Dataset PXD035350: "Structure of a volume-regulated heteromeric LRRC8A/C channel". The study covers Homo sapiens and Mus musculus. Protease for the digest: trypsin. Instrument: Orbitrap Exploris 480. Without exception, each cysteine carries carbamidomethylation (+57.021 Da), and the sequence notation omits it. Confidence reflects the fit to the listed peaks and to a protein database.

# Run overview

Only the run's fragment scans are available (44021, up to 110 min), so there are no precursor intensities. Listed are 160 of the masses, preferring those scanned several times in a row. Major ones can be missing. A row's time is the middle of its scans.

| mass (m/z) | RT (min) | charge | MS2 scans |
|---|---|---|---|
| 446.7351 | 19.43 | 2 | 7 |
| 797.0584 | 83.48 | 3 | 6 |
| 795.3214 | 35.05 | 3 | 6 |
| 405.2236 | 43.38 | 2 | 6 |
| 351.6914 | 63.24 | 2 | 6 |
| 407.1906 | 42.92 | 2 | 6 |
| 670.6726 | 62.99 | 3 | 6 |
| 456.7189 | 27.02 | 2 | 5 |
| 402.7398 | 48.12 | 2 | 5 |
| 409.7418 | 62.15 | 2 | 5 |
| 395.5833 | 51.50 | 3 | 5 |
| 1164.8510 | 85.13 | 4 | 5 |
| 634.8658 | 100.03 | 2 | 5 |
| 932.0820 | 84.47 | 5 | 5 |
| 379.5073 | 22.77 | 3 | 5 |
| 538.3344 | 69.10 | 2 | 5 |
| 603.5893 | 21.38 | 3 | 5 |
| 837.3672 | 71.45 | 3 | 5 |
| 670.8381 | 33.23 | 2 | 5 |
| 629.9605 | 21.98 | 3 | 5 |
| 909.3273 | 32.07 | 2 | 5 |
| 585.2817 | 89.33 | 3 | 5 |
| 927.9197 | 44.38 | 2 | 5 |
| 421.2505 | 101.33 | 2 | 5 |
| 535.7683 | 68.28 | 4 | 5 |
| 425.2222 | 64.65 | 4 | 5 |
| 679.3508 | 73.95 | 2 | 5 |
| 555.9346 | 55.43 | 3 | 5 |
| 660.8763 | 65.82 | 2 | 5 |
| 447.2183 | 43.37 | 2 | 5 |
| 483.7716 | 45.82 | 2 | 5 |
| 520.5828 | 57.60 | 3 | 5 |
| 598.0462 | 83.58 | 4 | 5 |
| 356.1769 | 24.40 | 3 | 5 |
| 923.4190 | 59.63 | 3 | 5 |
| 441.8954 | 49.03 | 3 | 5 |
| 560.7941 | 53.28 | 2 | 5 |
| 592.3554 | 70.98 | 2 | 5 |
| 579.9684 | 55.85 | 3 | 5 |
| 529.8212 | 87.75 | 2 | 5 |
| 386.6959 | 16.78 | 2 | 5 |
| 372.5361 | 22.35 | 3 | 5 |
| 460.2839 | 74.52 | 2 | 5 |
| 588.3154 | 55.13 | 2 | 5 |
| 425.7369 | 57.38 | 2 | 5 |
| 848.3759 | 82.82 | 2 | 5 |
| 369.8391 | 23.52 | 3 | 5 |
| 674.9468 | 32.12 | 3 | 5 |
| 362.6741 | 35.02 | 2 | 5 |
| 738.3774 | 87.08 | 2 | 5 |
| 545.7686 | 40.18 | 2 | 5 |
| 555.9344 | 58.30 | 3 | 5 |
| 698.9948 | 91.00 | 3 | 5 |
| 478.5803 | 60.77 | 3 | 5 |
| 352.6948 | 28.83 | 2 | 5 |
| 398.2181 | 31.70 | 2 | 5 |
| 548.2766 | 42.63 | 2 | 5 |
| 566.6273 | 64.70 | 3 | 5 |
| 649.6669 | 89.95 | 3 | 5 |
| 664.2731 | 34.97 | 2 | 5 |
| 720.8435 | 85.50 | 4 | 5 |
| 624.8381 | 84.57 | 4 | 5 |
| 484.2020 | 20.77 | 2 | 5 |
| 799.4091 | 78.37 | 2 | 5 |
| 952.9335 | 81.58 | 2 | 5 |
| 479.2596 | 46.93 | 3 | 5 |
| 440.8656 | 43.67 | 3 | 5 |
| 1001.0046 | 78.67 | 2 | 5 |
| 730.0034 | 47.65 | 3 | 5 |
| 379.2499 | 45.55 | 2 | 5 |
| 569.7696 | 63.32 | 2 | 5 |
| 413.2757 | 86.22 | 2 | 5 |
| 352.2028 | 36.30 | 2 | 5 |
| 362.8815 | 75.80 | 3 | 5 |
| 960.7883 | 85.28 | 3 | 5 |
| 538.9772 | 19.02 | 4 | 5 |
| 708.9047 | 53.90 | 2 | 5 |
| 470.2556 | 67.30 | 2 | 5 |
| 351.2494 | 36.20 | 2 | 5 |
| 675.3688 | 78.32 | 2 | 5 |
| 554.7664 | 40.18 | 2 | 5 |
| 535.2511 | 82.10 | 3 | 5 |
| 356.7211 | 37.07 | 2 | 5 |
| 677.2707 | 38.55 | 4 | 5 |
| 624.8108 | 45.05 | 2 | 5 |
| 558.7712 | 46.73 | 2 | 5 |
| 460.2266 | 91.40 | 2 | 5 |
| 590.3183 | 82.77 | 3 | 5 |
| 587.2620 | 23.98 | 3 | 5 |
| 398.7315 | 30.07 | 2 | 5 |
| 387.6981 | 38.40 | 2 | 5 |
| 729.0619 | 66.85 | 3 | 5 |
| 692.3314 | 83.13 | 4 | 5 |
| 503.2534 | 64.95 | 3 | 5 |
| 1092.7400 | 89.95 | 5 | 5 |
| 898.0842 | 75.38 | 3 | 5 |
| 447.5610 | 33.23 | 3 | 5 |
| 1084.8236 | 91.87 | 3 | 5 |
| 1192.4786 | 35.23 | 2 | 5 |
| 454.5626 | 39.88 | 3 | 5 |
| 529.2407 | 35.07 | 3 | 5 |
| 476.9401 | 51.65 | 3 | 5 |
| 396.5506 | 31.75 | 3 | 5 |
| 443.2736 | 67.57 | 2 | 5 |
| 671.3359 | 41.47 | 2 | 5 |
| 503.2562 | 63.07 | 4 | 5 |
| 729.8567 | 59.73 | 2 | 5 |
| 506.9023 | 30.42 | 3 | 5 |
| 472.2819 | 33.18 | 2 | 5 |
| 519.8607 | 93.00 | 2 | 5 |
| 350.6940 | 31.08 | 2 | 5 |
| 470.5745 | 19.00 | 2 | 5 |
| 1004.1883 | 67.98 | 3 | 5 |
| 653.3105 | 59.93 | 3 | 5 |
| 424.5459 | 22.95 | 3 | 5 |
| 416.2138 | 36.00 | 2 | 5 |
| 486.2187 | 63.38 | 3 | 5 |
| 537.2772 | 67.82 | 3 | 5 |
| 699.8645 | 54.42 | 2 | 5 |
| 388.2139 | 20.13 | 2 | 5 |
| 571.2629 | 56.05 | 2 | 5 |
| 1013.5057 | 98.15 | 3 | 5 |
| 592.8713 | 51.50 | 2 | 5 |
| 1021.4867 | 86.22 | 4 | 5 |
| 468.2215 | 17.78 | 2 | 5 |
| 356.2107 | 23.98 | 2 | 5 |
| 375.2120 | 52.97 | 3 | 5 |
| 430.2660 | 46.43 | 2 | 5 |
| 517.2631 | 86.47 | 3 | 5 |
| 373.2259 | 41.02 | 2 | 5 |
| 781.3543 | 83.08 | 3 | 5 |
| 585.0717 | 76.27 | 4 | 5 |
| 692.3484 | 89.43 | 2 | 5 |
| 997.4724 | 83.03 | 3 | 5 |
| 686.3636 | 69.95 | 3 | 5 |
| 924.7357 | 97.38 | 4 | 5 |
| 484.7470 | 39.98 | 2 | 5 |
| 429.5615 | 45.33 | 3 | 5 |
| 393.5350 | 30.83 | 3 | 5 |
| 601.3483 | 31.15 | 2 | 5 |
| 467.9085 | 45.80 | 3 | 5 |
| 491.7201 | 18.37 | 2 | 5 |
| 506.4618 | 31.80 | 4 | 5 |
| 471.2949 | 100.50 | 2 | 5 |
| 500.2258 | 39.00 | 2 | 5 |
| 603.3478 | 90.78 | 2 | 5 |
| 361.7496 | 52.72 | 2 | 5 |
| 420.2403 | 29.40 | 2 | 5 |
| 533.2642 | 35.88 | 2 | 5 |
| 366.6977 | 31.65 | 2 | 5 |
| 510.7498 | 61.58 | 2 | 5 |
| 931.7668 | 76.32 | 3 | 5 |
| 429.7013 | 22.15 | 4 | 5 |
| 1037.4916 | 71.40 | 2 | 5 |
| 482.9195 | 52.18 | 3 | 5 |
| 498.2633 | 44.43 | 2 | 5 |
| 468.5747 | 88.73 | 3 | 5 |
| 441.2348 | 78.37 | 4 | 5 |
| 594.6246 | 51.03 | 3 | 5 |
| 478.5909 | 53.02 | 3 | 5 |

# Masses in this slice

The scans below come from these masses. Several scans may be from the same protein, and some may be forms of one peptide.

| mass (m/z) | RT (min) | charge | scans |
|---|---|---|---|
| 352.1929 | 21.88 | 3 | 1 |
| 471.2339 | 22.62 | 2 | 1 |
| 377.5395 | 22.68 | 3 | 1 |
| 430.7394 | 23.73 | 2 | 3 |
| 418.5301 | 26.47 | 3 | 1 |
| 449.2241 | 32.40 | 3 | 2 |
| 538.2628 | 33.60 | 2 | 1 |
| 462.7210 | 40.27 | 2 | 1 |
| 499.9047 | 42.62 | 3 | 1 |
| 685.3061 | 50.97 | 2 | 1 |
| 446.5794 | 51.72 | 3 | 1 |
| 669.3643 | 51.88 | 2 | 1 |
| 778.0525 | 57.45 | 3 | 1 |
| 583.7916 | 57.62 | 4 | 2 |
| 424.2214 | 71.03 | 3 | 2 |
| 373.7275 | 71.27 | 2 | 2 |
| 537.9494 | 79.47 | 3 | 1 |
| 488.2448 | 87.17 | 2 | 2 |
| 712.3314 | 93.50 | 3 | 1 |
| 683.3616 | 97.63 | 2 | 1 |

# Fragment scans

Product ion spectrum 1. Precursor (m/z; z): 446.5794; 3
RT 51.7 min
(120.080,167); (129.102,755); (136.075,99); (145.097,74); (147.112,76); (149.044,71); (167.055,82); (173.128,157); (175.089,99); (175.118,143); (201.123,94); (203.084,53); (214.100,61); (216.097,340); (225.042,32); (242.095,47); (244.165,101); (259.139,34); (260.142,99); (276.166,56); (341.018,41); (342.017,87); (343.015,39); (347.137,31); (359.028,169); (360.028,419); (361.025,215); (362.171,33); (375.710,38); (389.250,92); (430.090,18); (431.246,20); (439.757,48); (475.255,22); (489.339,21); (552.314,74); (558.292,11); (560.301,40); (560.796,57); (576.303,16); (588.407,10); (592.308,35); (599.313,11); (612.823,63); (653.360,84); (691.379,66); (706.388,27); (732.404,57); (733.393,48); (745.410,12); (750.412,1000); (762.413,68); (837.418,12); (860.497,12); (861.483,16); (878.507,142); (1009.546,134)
Plausible peptides: {"LSQMKPTYLTR": "99%"}
Source protein: Kelch-like protein 11 (KLHL11, Q9NVR0)
Interpreted peaks: 175.118 = y1, 276.166 = y2, 389.250 = y3, 552.314 = y4, 653.360 = y5, 750.412 = y6, 375.710 = y6^2, 878.507 = y7, 439.757 = y7^2, 1009.546 = y8, 612.823 = y10^2, 201.123 = b2, 259.139 = y2-NH3, 732.404 = y6-H2O, 860.497 = y7-H2O, 861.483 = y7-NH3, 431.246 = y7-NH3^2, 560.301 = y9-H2O^2, 560.796 = y9-NH3^2, 173.128 = a2, 216.097 = internal-SQ, 260.142 = internal-MK, 347.137 = internal-SQM, 362.171 = internal-PTY, 475.255 = internal-PTYL, 576.303 = internal-PTYLT, 136.075 = Y immonium

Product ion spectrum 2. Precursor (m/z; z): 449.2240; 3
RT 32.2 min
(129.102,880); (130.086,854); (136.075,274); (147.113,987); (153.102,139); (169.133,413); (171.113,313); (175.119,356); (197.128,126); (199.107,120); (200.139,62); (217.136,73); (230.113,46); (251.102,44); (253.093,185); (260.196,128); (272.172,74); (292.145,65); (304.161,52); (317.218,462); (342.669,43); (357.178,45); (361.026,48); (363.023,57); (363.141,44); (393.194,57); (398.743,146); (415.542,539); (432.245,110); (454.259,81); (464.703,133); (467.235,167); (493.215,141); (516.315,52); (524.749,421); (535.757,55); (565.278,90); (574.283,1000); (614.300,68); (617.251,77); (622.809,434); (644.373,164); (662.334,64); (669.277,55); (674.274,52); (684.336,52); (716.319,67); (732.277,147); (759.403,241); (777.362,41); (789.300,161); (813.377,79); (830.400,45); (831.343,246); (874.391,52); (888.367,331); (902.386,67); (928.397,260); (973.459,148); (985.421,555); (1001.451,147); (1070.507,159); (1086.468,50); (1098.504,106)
Plausible peptides: {"TPVDRDTEDGLK": "99%"}
Source protein: Kelch-like protein 11 (KLHL11, Q9NVR0)
Interpreted peaks: 147.113 = y1, 260.196 = y2, 317.218 = y3, 432.245 = y4, 662.334 = y6, 777.362 = y7, 467.235 = y8^2, 524.749 = y9^2, 574.283 = y10^2, 622.809 = y11^2, 415.542 = y11^3, 199.107 = b2, 684.336 = b6, 342.669 = b6^2, 393.194 = b7^2, 1086.468 = b10, 129.102 = y1-H2O, 130.086 = y1-NH3, 565.278 = y10-H2O^2, 614.300 = y11-NH3^2, 171.113 = a2, 169.133 = internal-PV-CO, 197.128 = internal-PV

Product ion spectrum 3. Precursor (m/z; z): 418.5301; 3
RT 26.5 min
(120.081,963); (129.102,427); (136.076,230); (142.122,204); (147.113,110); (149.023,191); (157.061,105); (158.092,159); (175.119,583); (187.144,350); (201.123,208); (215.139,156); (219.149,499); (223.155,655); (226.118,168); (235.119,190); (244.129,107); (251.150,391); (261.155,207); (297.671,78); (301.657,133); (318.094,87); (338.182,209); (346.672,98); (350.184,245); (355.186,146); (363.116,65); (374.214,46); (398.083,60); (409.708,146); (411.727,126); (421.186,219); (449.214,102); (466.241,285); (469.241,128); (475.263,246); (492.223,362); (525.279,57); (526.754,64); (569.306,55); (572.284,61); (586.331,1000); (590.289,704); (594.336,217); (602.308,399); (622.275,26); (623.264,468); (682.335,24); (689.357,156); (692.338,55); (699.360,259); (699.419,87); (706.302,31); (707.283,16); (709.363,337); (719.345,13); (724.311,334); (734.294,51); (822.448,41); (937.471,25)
Plausible peptides: {"NSDDIDKQYR": "99%"}
Source protein: Kelch-like protein 11 (KLHL11, Q9NVR0)
Interpreted peaks: 175.119 = y1, 338.182 = y2, 466.241 = y3, 594.336 = y4, 297.671 = y4^2, 709.363 = y5, 355.186 = y5^2, 822.448 = y6, 411.727 = y6^2, 937.471 = y7, 469.241 = y7^2, 526.754 = y8^2, 158.092 = y1-NH3, 449.214 = y3-NH3, 692.338 = y5-NH3, 346.672 = y5-NH3^2, 318.094 = internal-SDD, 136.076 = Y immonium
Another precursor seems to contribute: LTMACNK [z=2] - 147.113 = y1, 215.139 = b2, 261.155 = y2, 421.186 = y3, 492.223 = y4, 623.264 = y5, 724.311 = y6

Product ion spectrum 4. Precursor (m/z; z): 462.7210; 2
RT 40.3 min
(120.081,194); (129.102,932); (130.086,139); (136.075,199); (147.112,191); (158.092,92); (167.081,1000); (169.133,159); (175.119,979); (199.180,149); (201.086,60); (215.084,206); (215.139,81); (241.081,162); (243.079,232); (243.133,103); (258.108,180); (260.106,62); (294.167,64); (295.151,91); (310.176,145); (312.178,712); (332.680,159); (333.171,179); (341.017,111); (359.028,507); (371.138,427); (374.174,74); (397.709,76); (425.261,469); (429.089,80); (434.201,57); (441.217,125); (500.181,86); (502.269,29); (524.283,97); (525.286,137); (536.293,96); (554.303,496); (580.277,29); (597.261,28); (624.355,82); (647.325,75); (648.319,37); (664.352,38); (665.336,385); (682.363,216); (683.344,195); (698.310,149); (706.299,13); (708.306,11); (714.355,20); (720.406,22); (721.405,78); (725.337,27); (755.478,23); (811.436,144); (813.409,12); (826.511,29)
Plausible peptides: {"[Gln->pyro-Glu]-QMQEIHR": "99%"}
Source protein: Kelch-like protein 11 (KLHL11, Q9NVR0)
Interpreted peaks: 175.119 = y1, 312.178 = y2, 425.261 = y3, 554.303 = y4, 682.363 = y5, 813.409 = y6, 243.079 = b2, 371.138 = b3, 500.181 = b4, 158.092 = y1-NH3, 294.167 = y2-H2O, 295.151 = y2-NH3, 536.293 = y4-H2O, 664.352 = y5-H2O, 665.336 = y5-NH3, 332.680 = y5-H2O^2, 333.171 = y5-NH3^2, 215.084 = a2, 215.139 = internal-EI-CO, 243.133 = internal-EI, 258.108 = internal-QE, 260.106 = internal-MQ

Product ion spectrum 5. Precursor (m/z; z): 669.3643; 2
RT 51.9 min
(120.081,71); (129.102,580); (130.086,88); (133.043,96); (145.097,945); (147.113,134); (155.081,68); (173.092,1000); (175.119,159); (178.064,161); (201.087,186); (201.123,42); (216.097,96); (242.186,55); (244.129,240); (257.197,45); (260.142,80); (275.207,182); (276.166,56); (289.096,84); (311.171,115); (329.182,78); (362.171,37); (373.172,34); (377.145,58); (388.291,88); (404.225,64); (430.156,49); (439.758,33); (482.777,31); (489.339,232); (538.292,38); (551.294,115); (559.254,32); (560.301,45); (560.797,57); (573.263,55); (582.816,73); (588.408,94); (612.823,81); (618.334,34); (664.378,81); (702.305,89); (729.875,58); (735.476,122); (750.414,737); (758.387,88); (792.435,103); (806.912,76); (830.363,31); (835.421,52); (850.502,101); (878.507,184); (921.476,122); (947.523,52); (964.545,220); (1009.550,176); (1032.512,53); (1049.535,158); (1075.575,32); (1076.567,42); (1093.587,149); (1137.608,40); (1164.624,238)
Same neutral mass as scan 1, at another charge and at about the same time. Recurring here: scan 1's b2, y1, y2, y6, y7, y7^2, y8 and y10^2.
Plausible peptides: {"LSQMKPTYLTR": "98%"}
Source protein: Kelch-like protein 11 (KLHL11, Q9NVR0)
Interpreted peaks: 175.119 = y1, 276.166 = y2, 750.414 = y6, 878.507 = y7, 439.758 = y7^2, 1009.550 = y8, 1137.608 = y9, 612.823 = y10^2, 201.123 = b2, 329.182 = b3, 560.301 = y9-H2O^2, 560.797 = y9-NH3^2, 311.171 = b3-H2O, 362.171 = internal-PTY
Another precursor seems to contribute: TAAENDFVTLKK [z=2] - 147.113 = y1, 173.092 = b2, 244.129 = b3, 275.207 = y2, 373.172 = b4, 388.291 = y3, 489.339 = y4, 588.408 = y5, 735.476 = y6, 850.502 = y7, 964.545 = y8, 1093.587 = y9, 1164.624 = y10

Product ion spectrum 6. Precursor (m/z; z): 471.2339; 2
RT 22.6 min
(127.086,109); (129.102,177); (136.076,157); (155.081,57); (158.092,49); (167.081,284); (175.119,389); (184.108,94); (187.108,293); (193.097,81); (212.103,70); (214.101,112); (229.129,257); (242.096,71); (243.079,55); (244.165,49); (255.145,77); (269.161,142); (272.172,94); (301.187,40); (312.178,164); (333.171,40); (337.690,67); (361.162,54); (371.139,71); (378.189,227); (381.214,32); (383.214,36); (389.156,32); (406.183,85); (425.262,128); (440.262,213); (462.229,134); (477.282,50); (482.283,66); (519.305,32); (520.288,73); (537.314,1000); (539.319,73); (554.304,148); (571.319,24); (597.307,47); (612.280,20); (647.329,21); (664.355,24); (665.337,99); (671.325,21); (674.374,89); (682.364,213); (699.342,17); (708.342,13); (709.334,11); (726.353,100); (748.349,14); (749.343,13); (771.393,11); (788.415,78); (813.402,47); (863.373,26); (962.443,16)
Compared with scan 4, the neutral mass is about 17.03 Da heavier. Shared peaks include that scan's y1, y2, y3, y4, y5 and y6.
Plausible peptides: {"QMQEIHR": "99%"}
Source protein: Kelch-like protein 11 (KLHL11, Q9NVR0)
Interpreted peaks: 175.119 = y1, 312.178 = y2, 425.262 = y3, 554.304 = y4, 682.364 = y5, 813.402 = y6, 158.092 = y1-NH3, 664.355 = y5-H2O, 665.337 = y5-NH3, 333.171 = y5-NH3^2, 242.096 = b2-H2O, 243.079 = b2-NH3, 371.139 = b3-NH3, 612.280 = b5-H2O, 749.343 = b6-H2O, 462.229 = parent-H2O^2

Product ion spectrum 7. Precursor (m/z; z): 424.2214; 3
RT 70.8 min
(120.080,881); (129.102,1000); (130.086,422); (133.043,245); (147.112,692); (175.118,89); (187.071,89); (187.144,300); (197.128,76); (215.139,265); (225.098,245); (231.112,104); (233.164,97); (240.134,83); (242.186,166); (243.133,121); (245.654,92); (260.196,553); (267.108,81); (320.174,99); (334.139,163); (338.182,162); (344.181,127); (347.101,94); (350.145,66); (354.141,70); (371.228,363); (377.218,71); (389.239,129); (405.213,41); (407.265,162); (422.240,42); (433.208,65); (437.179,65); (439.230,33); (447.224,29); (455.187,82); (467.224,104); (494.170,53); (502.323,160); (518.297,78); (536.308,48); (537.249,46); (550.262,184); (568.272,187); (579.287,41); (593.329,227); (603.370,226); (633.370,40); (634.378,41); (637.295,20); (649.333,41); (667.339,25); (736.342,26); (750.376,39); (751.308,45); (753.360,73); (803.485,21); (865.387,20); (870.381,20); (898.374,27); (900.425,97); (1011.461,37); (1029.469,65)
Plausible peptides: {"LKEFCGEFLK": "99%"}
Source protein: Kelch-like protein 11 (KLHL11, Q9NVR0)
Interpreted peaks: 147.112 = y1, 260.196 = y2, 407.265 = y3, 536.308 = y4, 593.329 = y5, 753.360 = y6, 900.425 = y7, 1029.469 = y8, 579.287 = y9^2, 242.186 = b2, 371.228 = b3, 518.297 = b4, 1011.461 = b8, 129.102 = y1-H2O, 130.086 = y1-NH3, 187.071 = internal-GE, 334.139 = internal-GEF, 347.101 = internal-CGE, 405.213 = internal-KEF, 447.224 = internal-GEFL, 494.170 = internal-EFCG, 120.080 = F immonium, 133.043 = C(cam) immonium
Another precursor seems to contribute: LSHETVTIELK [z=3] - 338.182 = b3, 389.239 = y3, 467.224 = b4, 502.323 = y4, 568.272 = b5, 603.370 = y5, 667.339 = b6, 803.485 = y7

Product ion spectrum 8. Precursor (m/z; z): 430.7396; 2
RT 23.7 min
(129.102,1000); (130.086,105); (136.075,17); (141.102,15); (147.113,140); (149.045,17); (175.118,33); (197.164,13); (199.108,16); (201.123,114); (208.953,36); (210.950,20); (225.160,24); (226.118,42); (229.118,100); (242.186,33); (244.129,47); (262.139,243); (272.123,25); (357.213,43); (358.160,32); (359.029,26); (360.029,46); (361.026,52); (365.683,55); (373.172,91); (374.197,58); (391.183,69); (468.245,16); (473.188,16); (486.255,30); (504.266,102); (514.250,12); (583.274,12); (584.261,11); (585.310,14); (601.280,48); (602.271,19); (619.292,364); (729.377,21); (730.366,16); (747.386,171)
Plausible peptides: {"LKDLEDK": "90%"}
Interpreted peaks: 147.113 = y1, 262.139 = y2, 391.183 = y3, 504.266 = y4, 619.292 = y5, 747.386 = y6, 374.197 = y6^2, 242.186 = b2, 357.213 = b3, 129.102 = y1-H2O, 130.086 = y1-NH3, 244.129 = y2-H2O, 373.172 = y3-H2O, 486.255 = y4-H2O, 601.280 = y5-H2O, 602.271 = y5-NH3, 729.377 = y6-H2O, 730.366 = y6-NH3, 365.683 = y6-NH3^2, 225.160 = b2-NH3, 201.123 = internal-DL-CO, 229.118 = internal-DL, 358.160 = internal-DLE, 473.188 = internal-DLED

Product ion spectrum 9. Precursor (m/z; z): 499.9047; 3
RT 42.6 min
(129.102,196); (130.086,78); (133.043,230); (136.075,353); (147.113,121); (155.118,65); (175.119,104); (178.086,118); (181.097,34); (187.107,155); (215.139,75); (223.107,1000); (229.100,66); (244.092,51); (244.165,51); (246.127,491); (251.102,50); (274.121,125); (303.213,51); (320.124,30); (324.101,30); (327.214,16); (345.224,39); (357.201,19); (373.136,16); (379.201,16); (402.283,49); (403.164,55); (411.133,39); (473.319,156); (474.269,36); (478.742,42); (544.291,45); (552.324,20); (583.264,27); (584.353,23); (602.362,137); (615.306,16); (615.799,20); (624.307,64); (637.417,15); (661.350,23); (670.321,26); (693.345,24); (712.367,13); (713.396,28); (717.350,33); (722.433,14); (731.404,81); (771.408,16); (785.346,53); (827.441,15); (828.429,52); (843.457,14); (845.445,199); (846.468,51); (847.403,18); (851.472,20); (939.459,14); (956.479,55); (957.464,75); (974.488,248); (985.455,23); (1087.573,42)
Plausible peptides: {"SYCLENEEAVRK": "99%"}
Source protein: Kelch-like protein 11 (KLHL11, Q9NVR0)
Interpreted peaks: 147.113 = y1, 303.213 = y2, 402.283 = y3, 473.319 = y4, 602.362 = y5, 731.404 = y6, 845.445 = y7, 974.488 = y8, 1087.573 = y9, 544.291 = y9^2, 624.307 = y10^2, 251.102 = b2, 411.133 = b3, 129.102 = y1-H2O, 130.086 = y1-NH3, 584.353 = y5-H2O, 713.396 = y6-H2O, 357.201 = y6-H2O^2, 827.441 = y7-H2O, 956.479 = y8-H2O, 957.464 = y8-NH3, 478.742 = y8-H2O^2, 615.306 = y10-H2O^2, 223.107 = a2, 244.092 = internal-EN, 246.127 = internal-CL-CO, 274.121 = internal-CL, 324.101 = internal-YC, 327.214 = internal-AVR, 373.136 = internal-ENE, 403.164 = internal-CLE, 133.043 = C(cam) immonium, 136.075 = Y immonium

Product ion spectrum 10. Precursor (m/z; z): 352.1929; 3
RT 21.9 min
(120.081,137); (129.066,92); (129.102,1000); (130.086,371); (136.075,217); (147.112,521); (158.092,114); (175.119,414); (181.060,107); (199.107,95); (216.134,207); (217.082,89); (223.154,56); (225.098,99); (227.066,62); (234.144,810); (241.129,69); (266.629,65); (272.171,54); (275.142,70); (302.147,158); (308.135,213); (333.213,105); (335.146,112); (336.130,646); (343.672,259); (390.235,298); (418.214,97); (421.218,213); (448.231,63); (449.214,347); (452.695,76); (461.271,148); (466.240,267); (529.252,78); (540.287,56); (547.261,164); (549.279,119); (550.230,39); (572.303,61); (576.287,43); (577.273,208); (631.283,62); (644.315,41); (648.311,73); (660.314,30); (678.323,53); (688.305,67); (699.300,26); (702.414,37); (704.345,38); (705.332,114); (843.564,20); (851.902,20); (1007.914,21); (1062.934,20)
Plausible peptides: {"QSHLQAGVSK": "99%"}
Source protein: Cytoplasmic dynein 2 heavy chain 1 (DYNC2H1, Q8NCM8)
Interpreted peaks: 147.112 = y1, 234.144 = y2, 333.213 = y3, 390.235 = y4, 461.271 = y5, 702.414 = y7, 466.240 = b4, 129.102 = y1-H2O, 130.086 = y1-NH3, 216.134 = y2-H2O, 572.303 = y6-NH3, 335.146 = b3-H2O, 336.130 = b3-NH3, 448.231 = b4-H2O, 449.214 = b4-NH3, 576.287 = b5-H2O, 577.273 = b5-NH3, 648.311 = b6-NH3, 704.345 = b7-H2O, 705.332 = b7-NH3, 129.066 = internal-AG, 225.098 = internal-SH

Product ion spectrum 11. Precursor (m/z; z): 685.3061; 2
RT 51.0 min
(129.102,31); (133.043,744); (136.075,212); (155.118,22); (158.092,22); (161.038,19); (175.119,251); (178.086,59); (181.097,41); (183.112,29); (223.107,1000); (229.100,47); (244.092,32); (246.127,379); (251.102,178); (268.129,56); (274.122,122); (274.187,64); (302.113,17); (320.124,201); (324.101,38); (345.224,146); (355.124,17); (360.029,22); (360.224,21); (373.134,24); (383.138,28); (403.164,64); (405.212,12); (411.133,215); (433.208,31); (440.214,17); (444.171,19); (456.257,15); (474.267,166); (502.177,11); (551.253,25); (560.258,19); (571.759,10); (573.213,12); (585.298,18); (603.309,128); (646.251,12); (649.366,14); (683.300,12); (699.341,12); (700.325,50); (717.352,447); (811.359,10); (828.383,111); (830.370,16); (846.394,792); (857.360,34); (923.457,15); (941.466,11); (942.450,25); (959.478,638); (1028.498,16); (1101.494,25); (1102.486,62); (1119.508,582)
Relative to scan 9, the neutral mass is about 128.09 Da lighter. Shared peaks include that scan's b2 and b3. Shifted by that mass: scan 9's y2 to 175.119 (y1 here), y3 to 274.187 (y2 here), y4 to 345.224 (y3 here), y5 to 474.267 (y4 here), y6 to 603.309 (y5 here).
Plausible peptides: {"SYCLENEEAVR": "99%"}
Source protein: Kelch-like protein 11 (KLHL11, Q9NVR0)
Interpreted peaks: 175.119 = y1, 274.187 = y2, 345.224 = y3, 474.267 = y4, 603.309 = y5, 717.352 = y6, 846.394 = y7, 959.478 = y8, 1119.508 = y9, 560.258 = y9^2, 251.102 = b2, 411.133 = b3, 158.092 = y1-NH3, 456.257 = y4-H2O, 585.298 = y5-H2O, 699.341 = y6-H2O, 700.325 = y6-NH3, 828.383 = y7-H2O, 941.466 = y8-H2O, 942.450 = y8-NH3, 1101.494 = y9-H2O, 1102.486 = y9-NH3, 551.253 = y9-H2O^2, 223.107 = a2, 383.138 = a3, 244.092 = internal-EN, 246.127 = internal-CL-CO, 274.122 = internal-CL, 324.101 = internal-YC, 355.124 = internal-ENE-H2O, 373.134 = internal-ENE, 403.164 = internal-CLE, 444.171 = internal-NEEA, 502.177 = internal-ENEE, 133.043 = C(cam) immonium, 136.075 = Y immonium

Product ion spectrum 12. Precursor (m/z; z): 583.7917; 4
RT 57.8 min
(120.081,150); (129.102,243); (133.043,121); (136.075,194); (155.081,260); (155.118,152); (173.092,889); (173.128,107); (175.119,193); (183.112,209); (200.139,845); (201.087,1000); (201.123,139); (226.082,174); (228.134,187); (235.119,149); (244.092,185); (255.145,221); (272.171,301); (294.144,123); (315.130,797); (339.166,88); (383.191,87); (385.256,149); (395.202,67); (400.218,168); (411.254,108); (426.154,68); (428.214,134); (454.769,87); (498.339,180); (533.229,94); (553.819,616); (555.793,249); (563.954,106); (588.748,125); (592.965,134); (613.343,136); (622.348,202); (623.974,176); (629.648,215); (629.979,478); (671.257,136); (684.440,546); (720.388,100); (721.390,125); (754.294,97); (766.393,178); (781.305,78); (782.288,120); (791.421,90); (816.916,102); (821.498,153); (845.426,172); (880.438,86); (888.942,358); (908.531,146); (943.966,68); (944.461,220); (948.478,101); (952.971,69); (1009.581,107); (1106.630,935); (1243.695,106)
Plausible peptides: {"AENIQSGTCQHPTSHVSLLPR": "99%"}
Source protein: Kelch-like protein 11 (KLHL11, Q9NVR0)
Interpreted peaks: 175.119 = y1, 272.171 = y2, 385.256 = y3, 498.339 = y4, 684.440 = y6, 821.498 = y7, 411.254 = y7^2, 908.531 = y8, 454.769 = y8^2, 1009.581 = y9, 1106.630 = y10, 553.819 = y10^2, 1243.695 = y11, 622.348 = y11^2, 766.393 = y13^2, 816.916 = y14^2, 845.426 = y15^2, 563.954 = y15^3, 888.942 = y16^2, 592.965 = y16^3, 952.971 = y17^2, 201.087 = b2, 315.130 = b3, 428.214 = b4, 255.145 = y2-NH3, 613.343 = y11-H2O^2, 880.438 = y16-NH3^2, 943.966 = y17-H2O^2, 944.461 = y17-NH3^2, 173.092 = a2, 400.218 = a4, 173.128 = internal-SL-CO, 183.112 = internal-SL-H2O, 200.139 = internal-NI-CO, 201.123 = internal-SL, 226.082 = internal-EN-H2O, 228.134 = internal-NI, 235.119 = internal-HP, 244.092 = internal-EN, 426.154 = internal-CQH, 133.043 = C(cam) immonium

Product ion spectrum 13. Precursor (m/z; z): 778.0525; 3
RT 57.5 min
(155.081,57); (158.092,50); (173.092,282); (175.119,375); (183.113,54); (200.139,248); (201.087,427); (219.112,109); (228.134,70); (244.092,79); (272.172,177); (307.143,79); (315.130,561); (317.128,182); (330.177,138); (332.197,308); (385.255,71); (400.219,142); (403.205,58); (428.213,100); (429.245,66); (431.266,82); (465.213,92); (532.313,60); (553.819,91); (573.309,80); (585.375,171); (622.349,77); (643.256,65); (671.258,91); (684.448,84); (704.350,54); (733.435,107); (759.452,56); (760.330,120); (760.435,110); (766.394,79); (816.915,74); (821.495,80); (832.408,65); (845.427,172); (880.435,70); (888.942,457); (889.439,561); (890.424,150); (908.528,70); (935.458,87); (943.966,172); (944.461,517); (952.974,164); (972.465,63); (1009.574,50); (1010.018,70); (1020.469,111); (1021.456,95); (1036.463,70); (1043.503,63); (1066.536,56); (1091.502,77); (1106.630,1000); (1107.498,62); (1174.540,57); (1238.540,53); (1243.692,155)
Same neutral mass as scan 12, in a different charge state and at about the same time. The peaks in common include that scan's y10^2, y11, y11^2, y13^2, y14^2, y15^2, y16^2 and y17^2.
Plausible peptides: {"AENIQSGTCQHPTSHVSLLPR": "99%"}
Source protein: Kelch-like protein 11 (KLHL11, Q9NVR0)
Interpreted peaks: 175.119 = y1, 272.172 = y2, 385.255 = y3, 585.375 = y5, 821.495 = y7, 908.528 = y8, 1009.574 = y9, 1106.630 = y10, 553.819 = y10^2, 1243.692 = y11, 622.349 = y11^2, 766.394 = y13^2, 816.915 = y14^2, 845.427 = y15^2, 888.942 = y16^2, 952.974 = y17^2, 1066.536 = y19^2, 201.087 = b2, 315.130 = b3, 428.213 = b4, 158.092 = y1-NH3, 880.435 = y16-NH3^2, 943.966 = y17-H2O^2, 944.461 = y17-NH3^2, 173.092 = a2, 400.219 = a4, 200.139 = internal-NI-CO, 228.134 = internal-NI, 244.092 = internal-EN, 889.439 = y16^2+i

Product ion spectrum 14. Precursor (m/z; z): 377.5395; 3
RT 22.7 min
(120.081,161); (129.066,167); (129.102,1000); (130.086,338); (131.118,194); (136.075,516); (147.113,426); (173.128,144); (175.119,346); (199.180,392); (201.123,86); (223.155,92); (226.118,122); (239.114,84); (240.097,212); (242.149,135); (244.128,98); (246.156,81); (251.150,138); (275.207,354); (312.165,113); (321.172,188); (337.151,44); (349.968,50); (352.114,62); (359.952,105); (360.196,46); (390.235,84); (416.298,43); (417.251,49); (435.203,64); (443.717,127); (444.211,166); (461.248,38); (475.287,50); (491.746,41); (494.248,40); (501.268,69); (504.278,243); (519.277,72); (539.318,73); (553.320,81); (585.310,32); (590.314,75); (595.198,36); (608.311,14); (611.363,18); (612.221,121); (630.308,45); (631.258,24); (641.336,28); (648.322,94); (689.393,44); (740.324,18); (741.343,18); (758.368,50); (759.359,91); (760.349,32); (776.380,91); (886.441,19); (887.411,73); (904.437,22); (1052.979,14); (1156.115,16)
Plausible peptides: {"LLQQEEDKK": "99%"}
Source protein: Cytoplasmic dynein 2 heavy chain 1 (DYNC2H1, Q8NCM8)
Interpreted peaks: 147.113 = y1, 275.207 = y2, 390.235 = y3, 519.277 = y4, 648.322 = y5, 776.380 = y6, 904.437 = y7, 129.102 = y1-H2O, 130.086 = y1-NH3, 501.268 = y4-H2O, 630.308 = y5-H2O, 758.368 = y6-H2O, 759.359 = y6-NH3, 887.411 = y7-NH3, 443.717 = y7-H2O^2, 444.211 = y7-NH3^2, 199.180 = a2

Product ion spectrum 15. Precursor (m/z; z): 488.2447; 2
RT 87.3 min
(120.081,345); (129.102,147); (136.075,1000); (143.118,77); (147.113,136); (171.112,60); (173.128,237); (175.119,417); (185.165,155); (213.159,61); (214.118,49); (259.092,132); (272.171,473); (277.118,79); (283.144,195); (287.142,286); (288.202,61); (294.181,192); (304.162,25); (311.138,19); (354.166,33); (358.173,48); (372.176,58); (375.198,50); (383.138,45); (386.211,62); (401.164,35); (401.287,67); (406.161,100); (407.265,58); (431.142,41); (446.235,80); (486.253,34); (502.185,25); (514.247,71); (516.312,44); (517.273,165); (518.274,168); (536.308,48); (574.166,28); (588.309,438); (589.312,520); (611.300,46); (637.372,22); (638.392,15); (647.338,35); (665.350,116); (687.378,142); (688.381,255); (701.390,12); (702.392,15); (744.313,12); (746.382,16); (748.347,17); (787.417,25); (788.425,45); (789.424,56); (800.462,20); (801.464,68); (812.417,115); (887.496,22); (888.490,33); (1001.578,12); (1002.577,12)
Plausible peptides: {"YFEELFK": "99%"}
Source protein: Kelch-like protein 11 (KLHL11, Q9NVR0)
Interpreted peaks: 147.113 = y1, 294.181 = y2, 407.265 = y3, 536.308 = y4, 665.350 = y5, 812.417 = y6, 311.138 = b2, 129.102 = y1-H2O, 647.338 = y5-H2O, 283.144 = a2, 354.166 = internal-EEL-H2O, 372.176 = internal-EEL, 406.161 = internal-FEE, 120.081 = F immonium, 136.075 = Y immonium

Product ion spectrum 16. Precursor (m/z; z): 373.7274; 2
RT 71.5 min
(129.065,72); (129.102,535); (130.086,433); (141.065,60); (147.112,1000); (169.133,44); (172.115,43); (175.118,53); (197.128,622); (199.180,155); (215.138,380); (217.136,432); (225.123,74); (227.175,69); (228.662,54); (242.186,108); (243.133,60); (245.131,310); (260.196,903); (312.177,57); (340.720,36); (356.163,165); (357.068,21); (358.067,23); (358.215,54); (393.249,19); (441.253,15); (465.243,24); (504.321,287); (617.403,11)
Plausible peptides: not identified

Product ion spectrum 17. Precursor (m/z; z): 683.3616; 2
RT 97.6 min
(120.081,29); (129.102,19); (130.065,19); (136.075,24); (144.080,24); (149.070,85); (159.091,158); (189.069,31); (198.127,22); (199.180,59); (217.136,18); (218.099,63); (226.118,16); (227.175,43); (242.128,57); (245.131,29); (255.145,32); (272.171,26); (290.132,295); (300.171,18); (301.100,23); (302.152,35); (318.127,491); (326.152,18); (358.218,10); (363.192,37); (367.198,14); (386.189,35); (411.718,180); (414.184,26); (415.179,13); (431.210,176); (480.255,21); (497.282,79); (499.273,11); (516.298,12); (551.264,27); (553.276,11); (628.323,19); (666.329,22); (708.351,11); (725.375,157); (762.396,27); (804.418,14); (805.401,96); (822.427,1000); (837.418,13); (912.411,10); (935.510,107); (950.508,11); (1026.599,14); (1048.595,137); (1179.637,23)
Plausible peptides: {"WMLLPPMPQPR": "99%"}
Source protein: Kelch-like protein 11 (KLHL11, Q9NVR0)
Interpreted peaks: 272.171 = y2, 497.282 = y4, 628.323 = y5, 725.375 = y6, 363.192 = y6^2, 822.427 = y7, 411.718 = y7^2, 935.510 = y8, 1048.595 = y9, 1179.637 = y10, 318.127 = b2, 431.210 = b3, 255.145 = y2-NH3, 480.255 = y4-NH3, 708.351 = y6-NH3, 805.401 = y7-NH3, 290.132 = a2, 199.180 = internal-LL-CO, 217.136 = internal-ML-CO, 226.118 = internal-PQ, 227.175 = internal-LL, 245.131 = internal-ML, 326.152 = internal-PPM, 358.218 = internal-MLL, 551.264 = internal-PPMPQ, 159.091 = W immonium

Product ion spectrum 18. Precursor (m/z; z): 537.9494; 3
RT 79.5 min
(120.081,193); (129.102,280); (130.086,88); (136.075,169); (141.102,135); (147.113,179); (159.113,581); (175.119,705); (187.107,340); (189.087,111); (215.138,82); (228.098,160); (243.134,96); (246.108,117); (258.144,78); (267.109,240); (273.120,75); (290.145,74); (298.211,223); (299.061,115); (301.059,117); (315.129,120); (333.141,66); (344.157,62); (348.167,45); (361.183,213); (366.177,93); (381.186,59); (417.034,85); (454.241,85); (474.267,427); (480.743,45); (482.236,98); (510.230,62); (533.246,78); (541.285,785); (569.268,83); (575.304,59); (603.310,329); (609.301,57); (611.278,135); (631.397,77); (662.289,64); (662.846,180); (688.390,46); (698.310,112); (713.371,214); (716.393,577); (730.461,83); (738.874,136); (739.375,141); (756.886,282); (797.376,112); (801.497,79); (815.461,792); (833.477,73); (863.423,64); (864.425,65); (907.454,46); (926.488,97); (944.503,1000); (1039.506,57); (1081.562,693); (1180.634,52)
Plausible peptides: {"VSTGSVHEVLELADR": "99%"}
Source protein: Kelch-like protein 11 (KLHL11, Q9NVR0)
Interpreted peaks: 175.119 = y1, 290.145 = y2, 361.183 = y3, 474.267 = y4, 603.310 = y5, 716.393 = y6, 815.461 = y7, 944.503 = y8, 1081.562 = y9, 541.285 = y9^2, 1180.634 = y10, 662.846 = y12^2, 713.371 = y13^2, 756.886 = y14^2, 187.107 = b2, 797.376 = b8, 273.120 = y2-NH3, 344.157 = y3-NH3, 926.488 = y8-H2O, 159.113 = a2, 189.087 = internal-ST, 215.138 = internal-LE-CO, 228.098 = internal-STG-H2O, 243.134 = internal-LE, 246.108 = internal-STG, 267.109 = internal-HE, 333.141 = internal-STGS, 348.167 = internal-VHE-H2O, 366.177 = internal-VHE, 381.186 = internal-GSVH

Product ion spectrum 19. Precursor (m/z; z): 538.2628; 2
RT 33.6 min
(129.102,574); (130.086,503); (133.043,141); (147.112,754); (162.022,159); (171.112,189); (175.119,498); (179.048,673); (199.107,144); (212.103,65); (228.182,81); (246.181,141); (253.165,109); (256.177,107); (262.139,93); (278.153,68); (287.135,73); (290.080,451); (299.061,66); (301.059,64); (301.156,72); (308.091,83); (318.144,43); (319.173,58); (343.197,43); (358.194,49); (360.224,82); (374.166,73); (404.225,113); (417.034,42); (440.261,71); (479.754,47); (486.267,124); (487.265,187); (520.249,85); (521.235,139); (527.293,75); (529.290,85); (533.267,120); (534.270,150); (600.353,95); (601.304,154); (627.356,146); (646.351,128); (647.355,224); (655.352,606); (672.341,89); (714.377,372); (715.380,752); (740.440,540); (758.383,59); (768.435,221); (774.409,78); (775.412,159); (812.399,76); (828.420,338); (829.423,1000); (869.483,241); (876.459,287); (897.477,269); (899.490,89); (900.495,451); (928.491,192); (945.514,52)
Plausible peptides: {"RVPSSQIEC": "99%"}
Source protein: Kelch-like protein 11 (KLHL11, Q9NVR0)
Interpreted peaks: 179.048 = y1, 308.091 = y2, 256.177 = b2, 440.261 = b4, 527.293 = b5, 655.352 = b6, 768.435 = b7, 897.477 = b8, 290.080 = y2-H2O, 319.173 = b6-H2O^2, 228.182 = a2, 627.356 = a6, 740.440 = a7, 869.483 = a8, 133.043 = C(cam) immonium
Another precursor seems to contribute: TPTQLEGATR [z=2] - 175.119 = y1, 199.107 = b2, 404.225 = y4, 533.267 = y5, 646.351 = y6, 774.409 = y7

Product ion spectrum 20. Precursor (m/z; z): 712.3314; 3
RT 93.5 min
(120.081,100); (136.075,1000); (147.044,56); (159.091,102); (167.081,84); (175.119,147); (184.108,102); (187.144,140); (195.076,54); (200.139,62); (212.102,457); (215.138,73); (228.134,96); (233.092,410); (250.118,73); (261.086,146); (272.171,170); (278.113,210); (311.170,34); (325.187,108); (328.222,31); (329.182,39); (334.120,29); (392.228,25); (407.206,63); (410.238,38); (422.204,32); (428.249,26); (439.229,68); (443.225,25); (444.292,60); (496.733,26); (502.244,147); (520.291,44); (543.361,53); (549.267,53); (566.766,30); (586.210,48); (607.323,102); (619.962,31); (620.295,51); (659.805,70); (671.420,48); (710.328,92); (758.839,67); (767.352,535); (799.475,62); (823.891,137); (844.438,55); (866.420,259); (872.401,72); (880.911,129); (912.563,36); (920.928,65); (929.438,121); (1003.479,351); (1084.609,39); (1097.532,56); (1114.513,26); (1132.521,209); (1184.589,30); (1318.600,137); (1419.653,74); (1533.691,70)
Plausible peptides: {"YNPNLNTWEHVCSLMTR": "99%"}
Source protein: Kelch-like protein 11 (KLHL11, Q9NVR0)
Interpreted peaks: 175.119 = y1, 407.206 = y3, 520.291 = y4, 607.323 = y5, 767.352 = y6, 866.420 = y7, 502.244 = y8^2, 566.766 = y9^2, 1318.600 = y10, 659.805 = y10^2, 1419.653 = y11, 710.328 = y11^2, 1533.691 = y12, 823.891 = y13^2, 880.911 = y14^2, 929.438 = y15^2, 619.962 = y15^3, 278.113 = b2, 758.839 = y12-NH3^2, 872.401 = y14-NH3^2, 920.928 = y15-NH3^2, 261.086 = b2-NH3, 250.118 = a2, 184.108 = internal-NP-CO, 200.139 = internal-NL-CO, 212.102 = internal-NP, 228.134 = internal-NL, 311.170 = internal-LNT-H2O, 325.187 = internal-PNL, 329.182 = internal-LNT, 439.229 = internal-NPNL, 443.225 = internal-NLNT, 136.075 = Y immonium, 159.091 = W immonium, 620.295 = y15^3+i

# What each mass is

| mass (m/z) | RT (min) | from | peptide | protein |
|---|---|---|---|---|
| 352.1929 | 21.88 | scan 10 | QSHLQAGVSK | DYNC2H1 |
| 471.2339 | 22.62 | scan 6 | QMQEIHR | KLHL11 |
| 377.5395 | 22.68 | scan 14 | LLQQEEDKK | DYNC2H1 |
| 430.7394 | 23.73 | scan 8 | LKDLEDK | - |
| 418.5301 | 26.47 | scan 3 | NSDDIDKQYR | KLHL11 |
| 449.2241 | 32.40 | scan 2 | TPVDRDTEDGLK | KLHL11 |
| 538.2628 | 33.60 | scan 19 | RVPSSQIEC | KLHL11 |
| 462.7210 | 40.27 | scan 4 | [Gln->pyro-Glu]-QMQEIHR | KLHL11 |
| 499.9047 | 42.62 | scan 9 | SYCLENEEAVRK | KLHL11 |
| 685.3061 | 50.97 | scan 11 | SYCLENEEAVR | KLHL11 |
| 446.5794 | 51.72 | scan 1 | LSQMKPTYLTR | KLHL11 |
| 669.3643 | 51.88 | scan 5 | LSQMKPTYLTR | KLHL11 |
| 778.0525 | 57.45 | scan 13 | AENIQSGTCQHPTSHVSLLPR | KLHL11 |
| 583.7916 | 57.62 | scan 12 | AENIQSGTCQHPTSHVSLLPR | KLHL11 |
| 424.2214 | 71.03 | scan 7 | LKEFCGEFLK | KLHL11 |
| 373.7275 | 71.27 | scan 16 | unknown | - |
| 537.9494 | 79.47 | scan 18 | VSTGSVHEVLELADR | KLHL11 |
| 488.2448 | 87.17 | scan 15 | YFEELFK | KLHL11 |
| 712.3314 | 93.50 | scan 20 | YNPNLNTWEHVCSLMTR | KLHL11 |
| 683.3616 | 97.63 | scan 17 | WMLLPPMPQPR | KLHL11 |

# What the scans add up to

- Scans 1, 2, 3, 4, 5, 6, 7, 9, 11, 12, 13, 15, 17, 18, 19 and 20: 13 peptides of Kelch-like protein 11 (KLHL11, Q9NVR0). These scans cover residues 168-182, 188-197, 284-290, 294-304, 333-353, 426-442, 510-521, 568-579, 619-628, 641-651, 687-693 and 700-708 of its 708 residues.
- Scans 10 and 14: 2 peptides of Cytoplasmic dynein 2 heavy chain 1 (DYNC2H1, Q8NCM8). These scans cover residues 2894-2903 and 3422-3430 of its 4307 residues.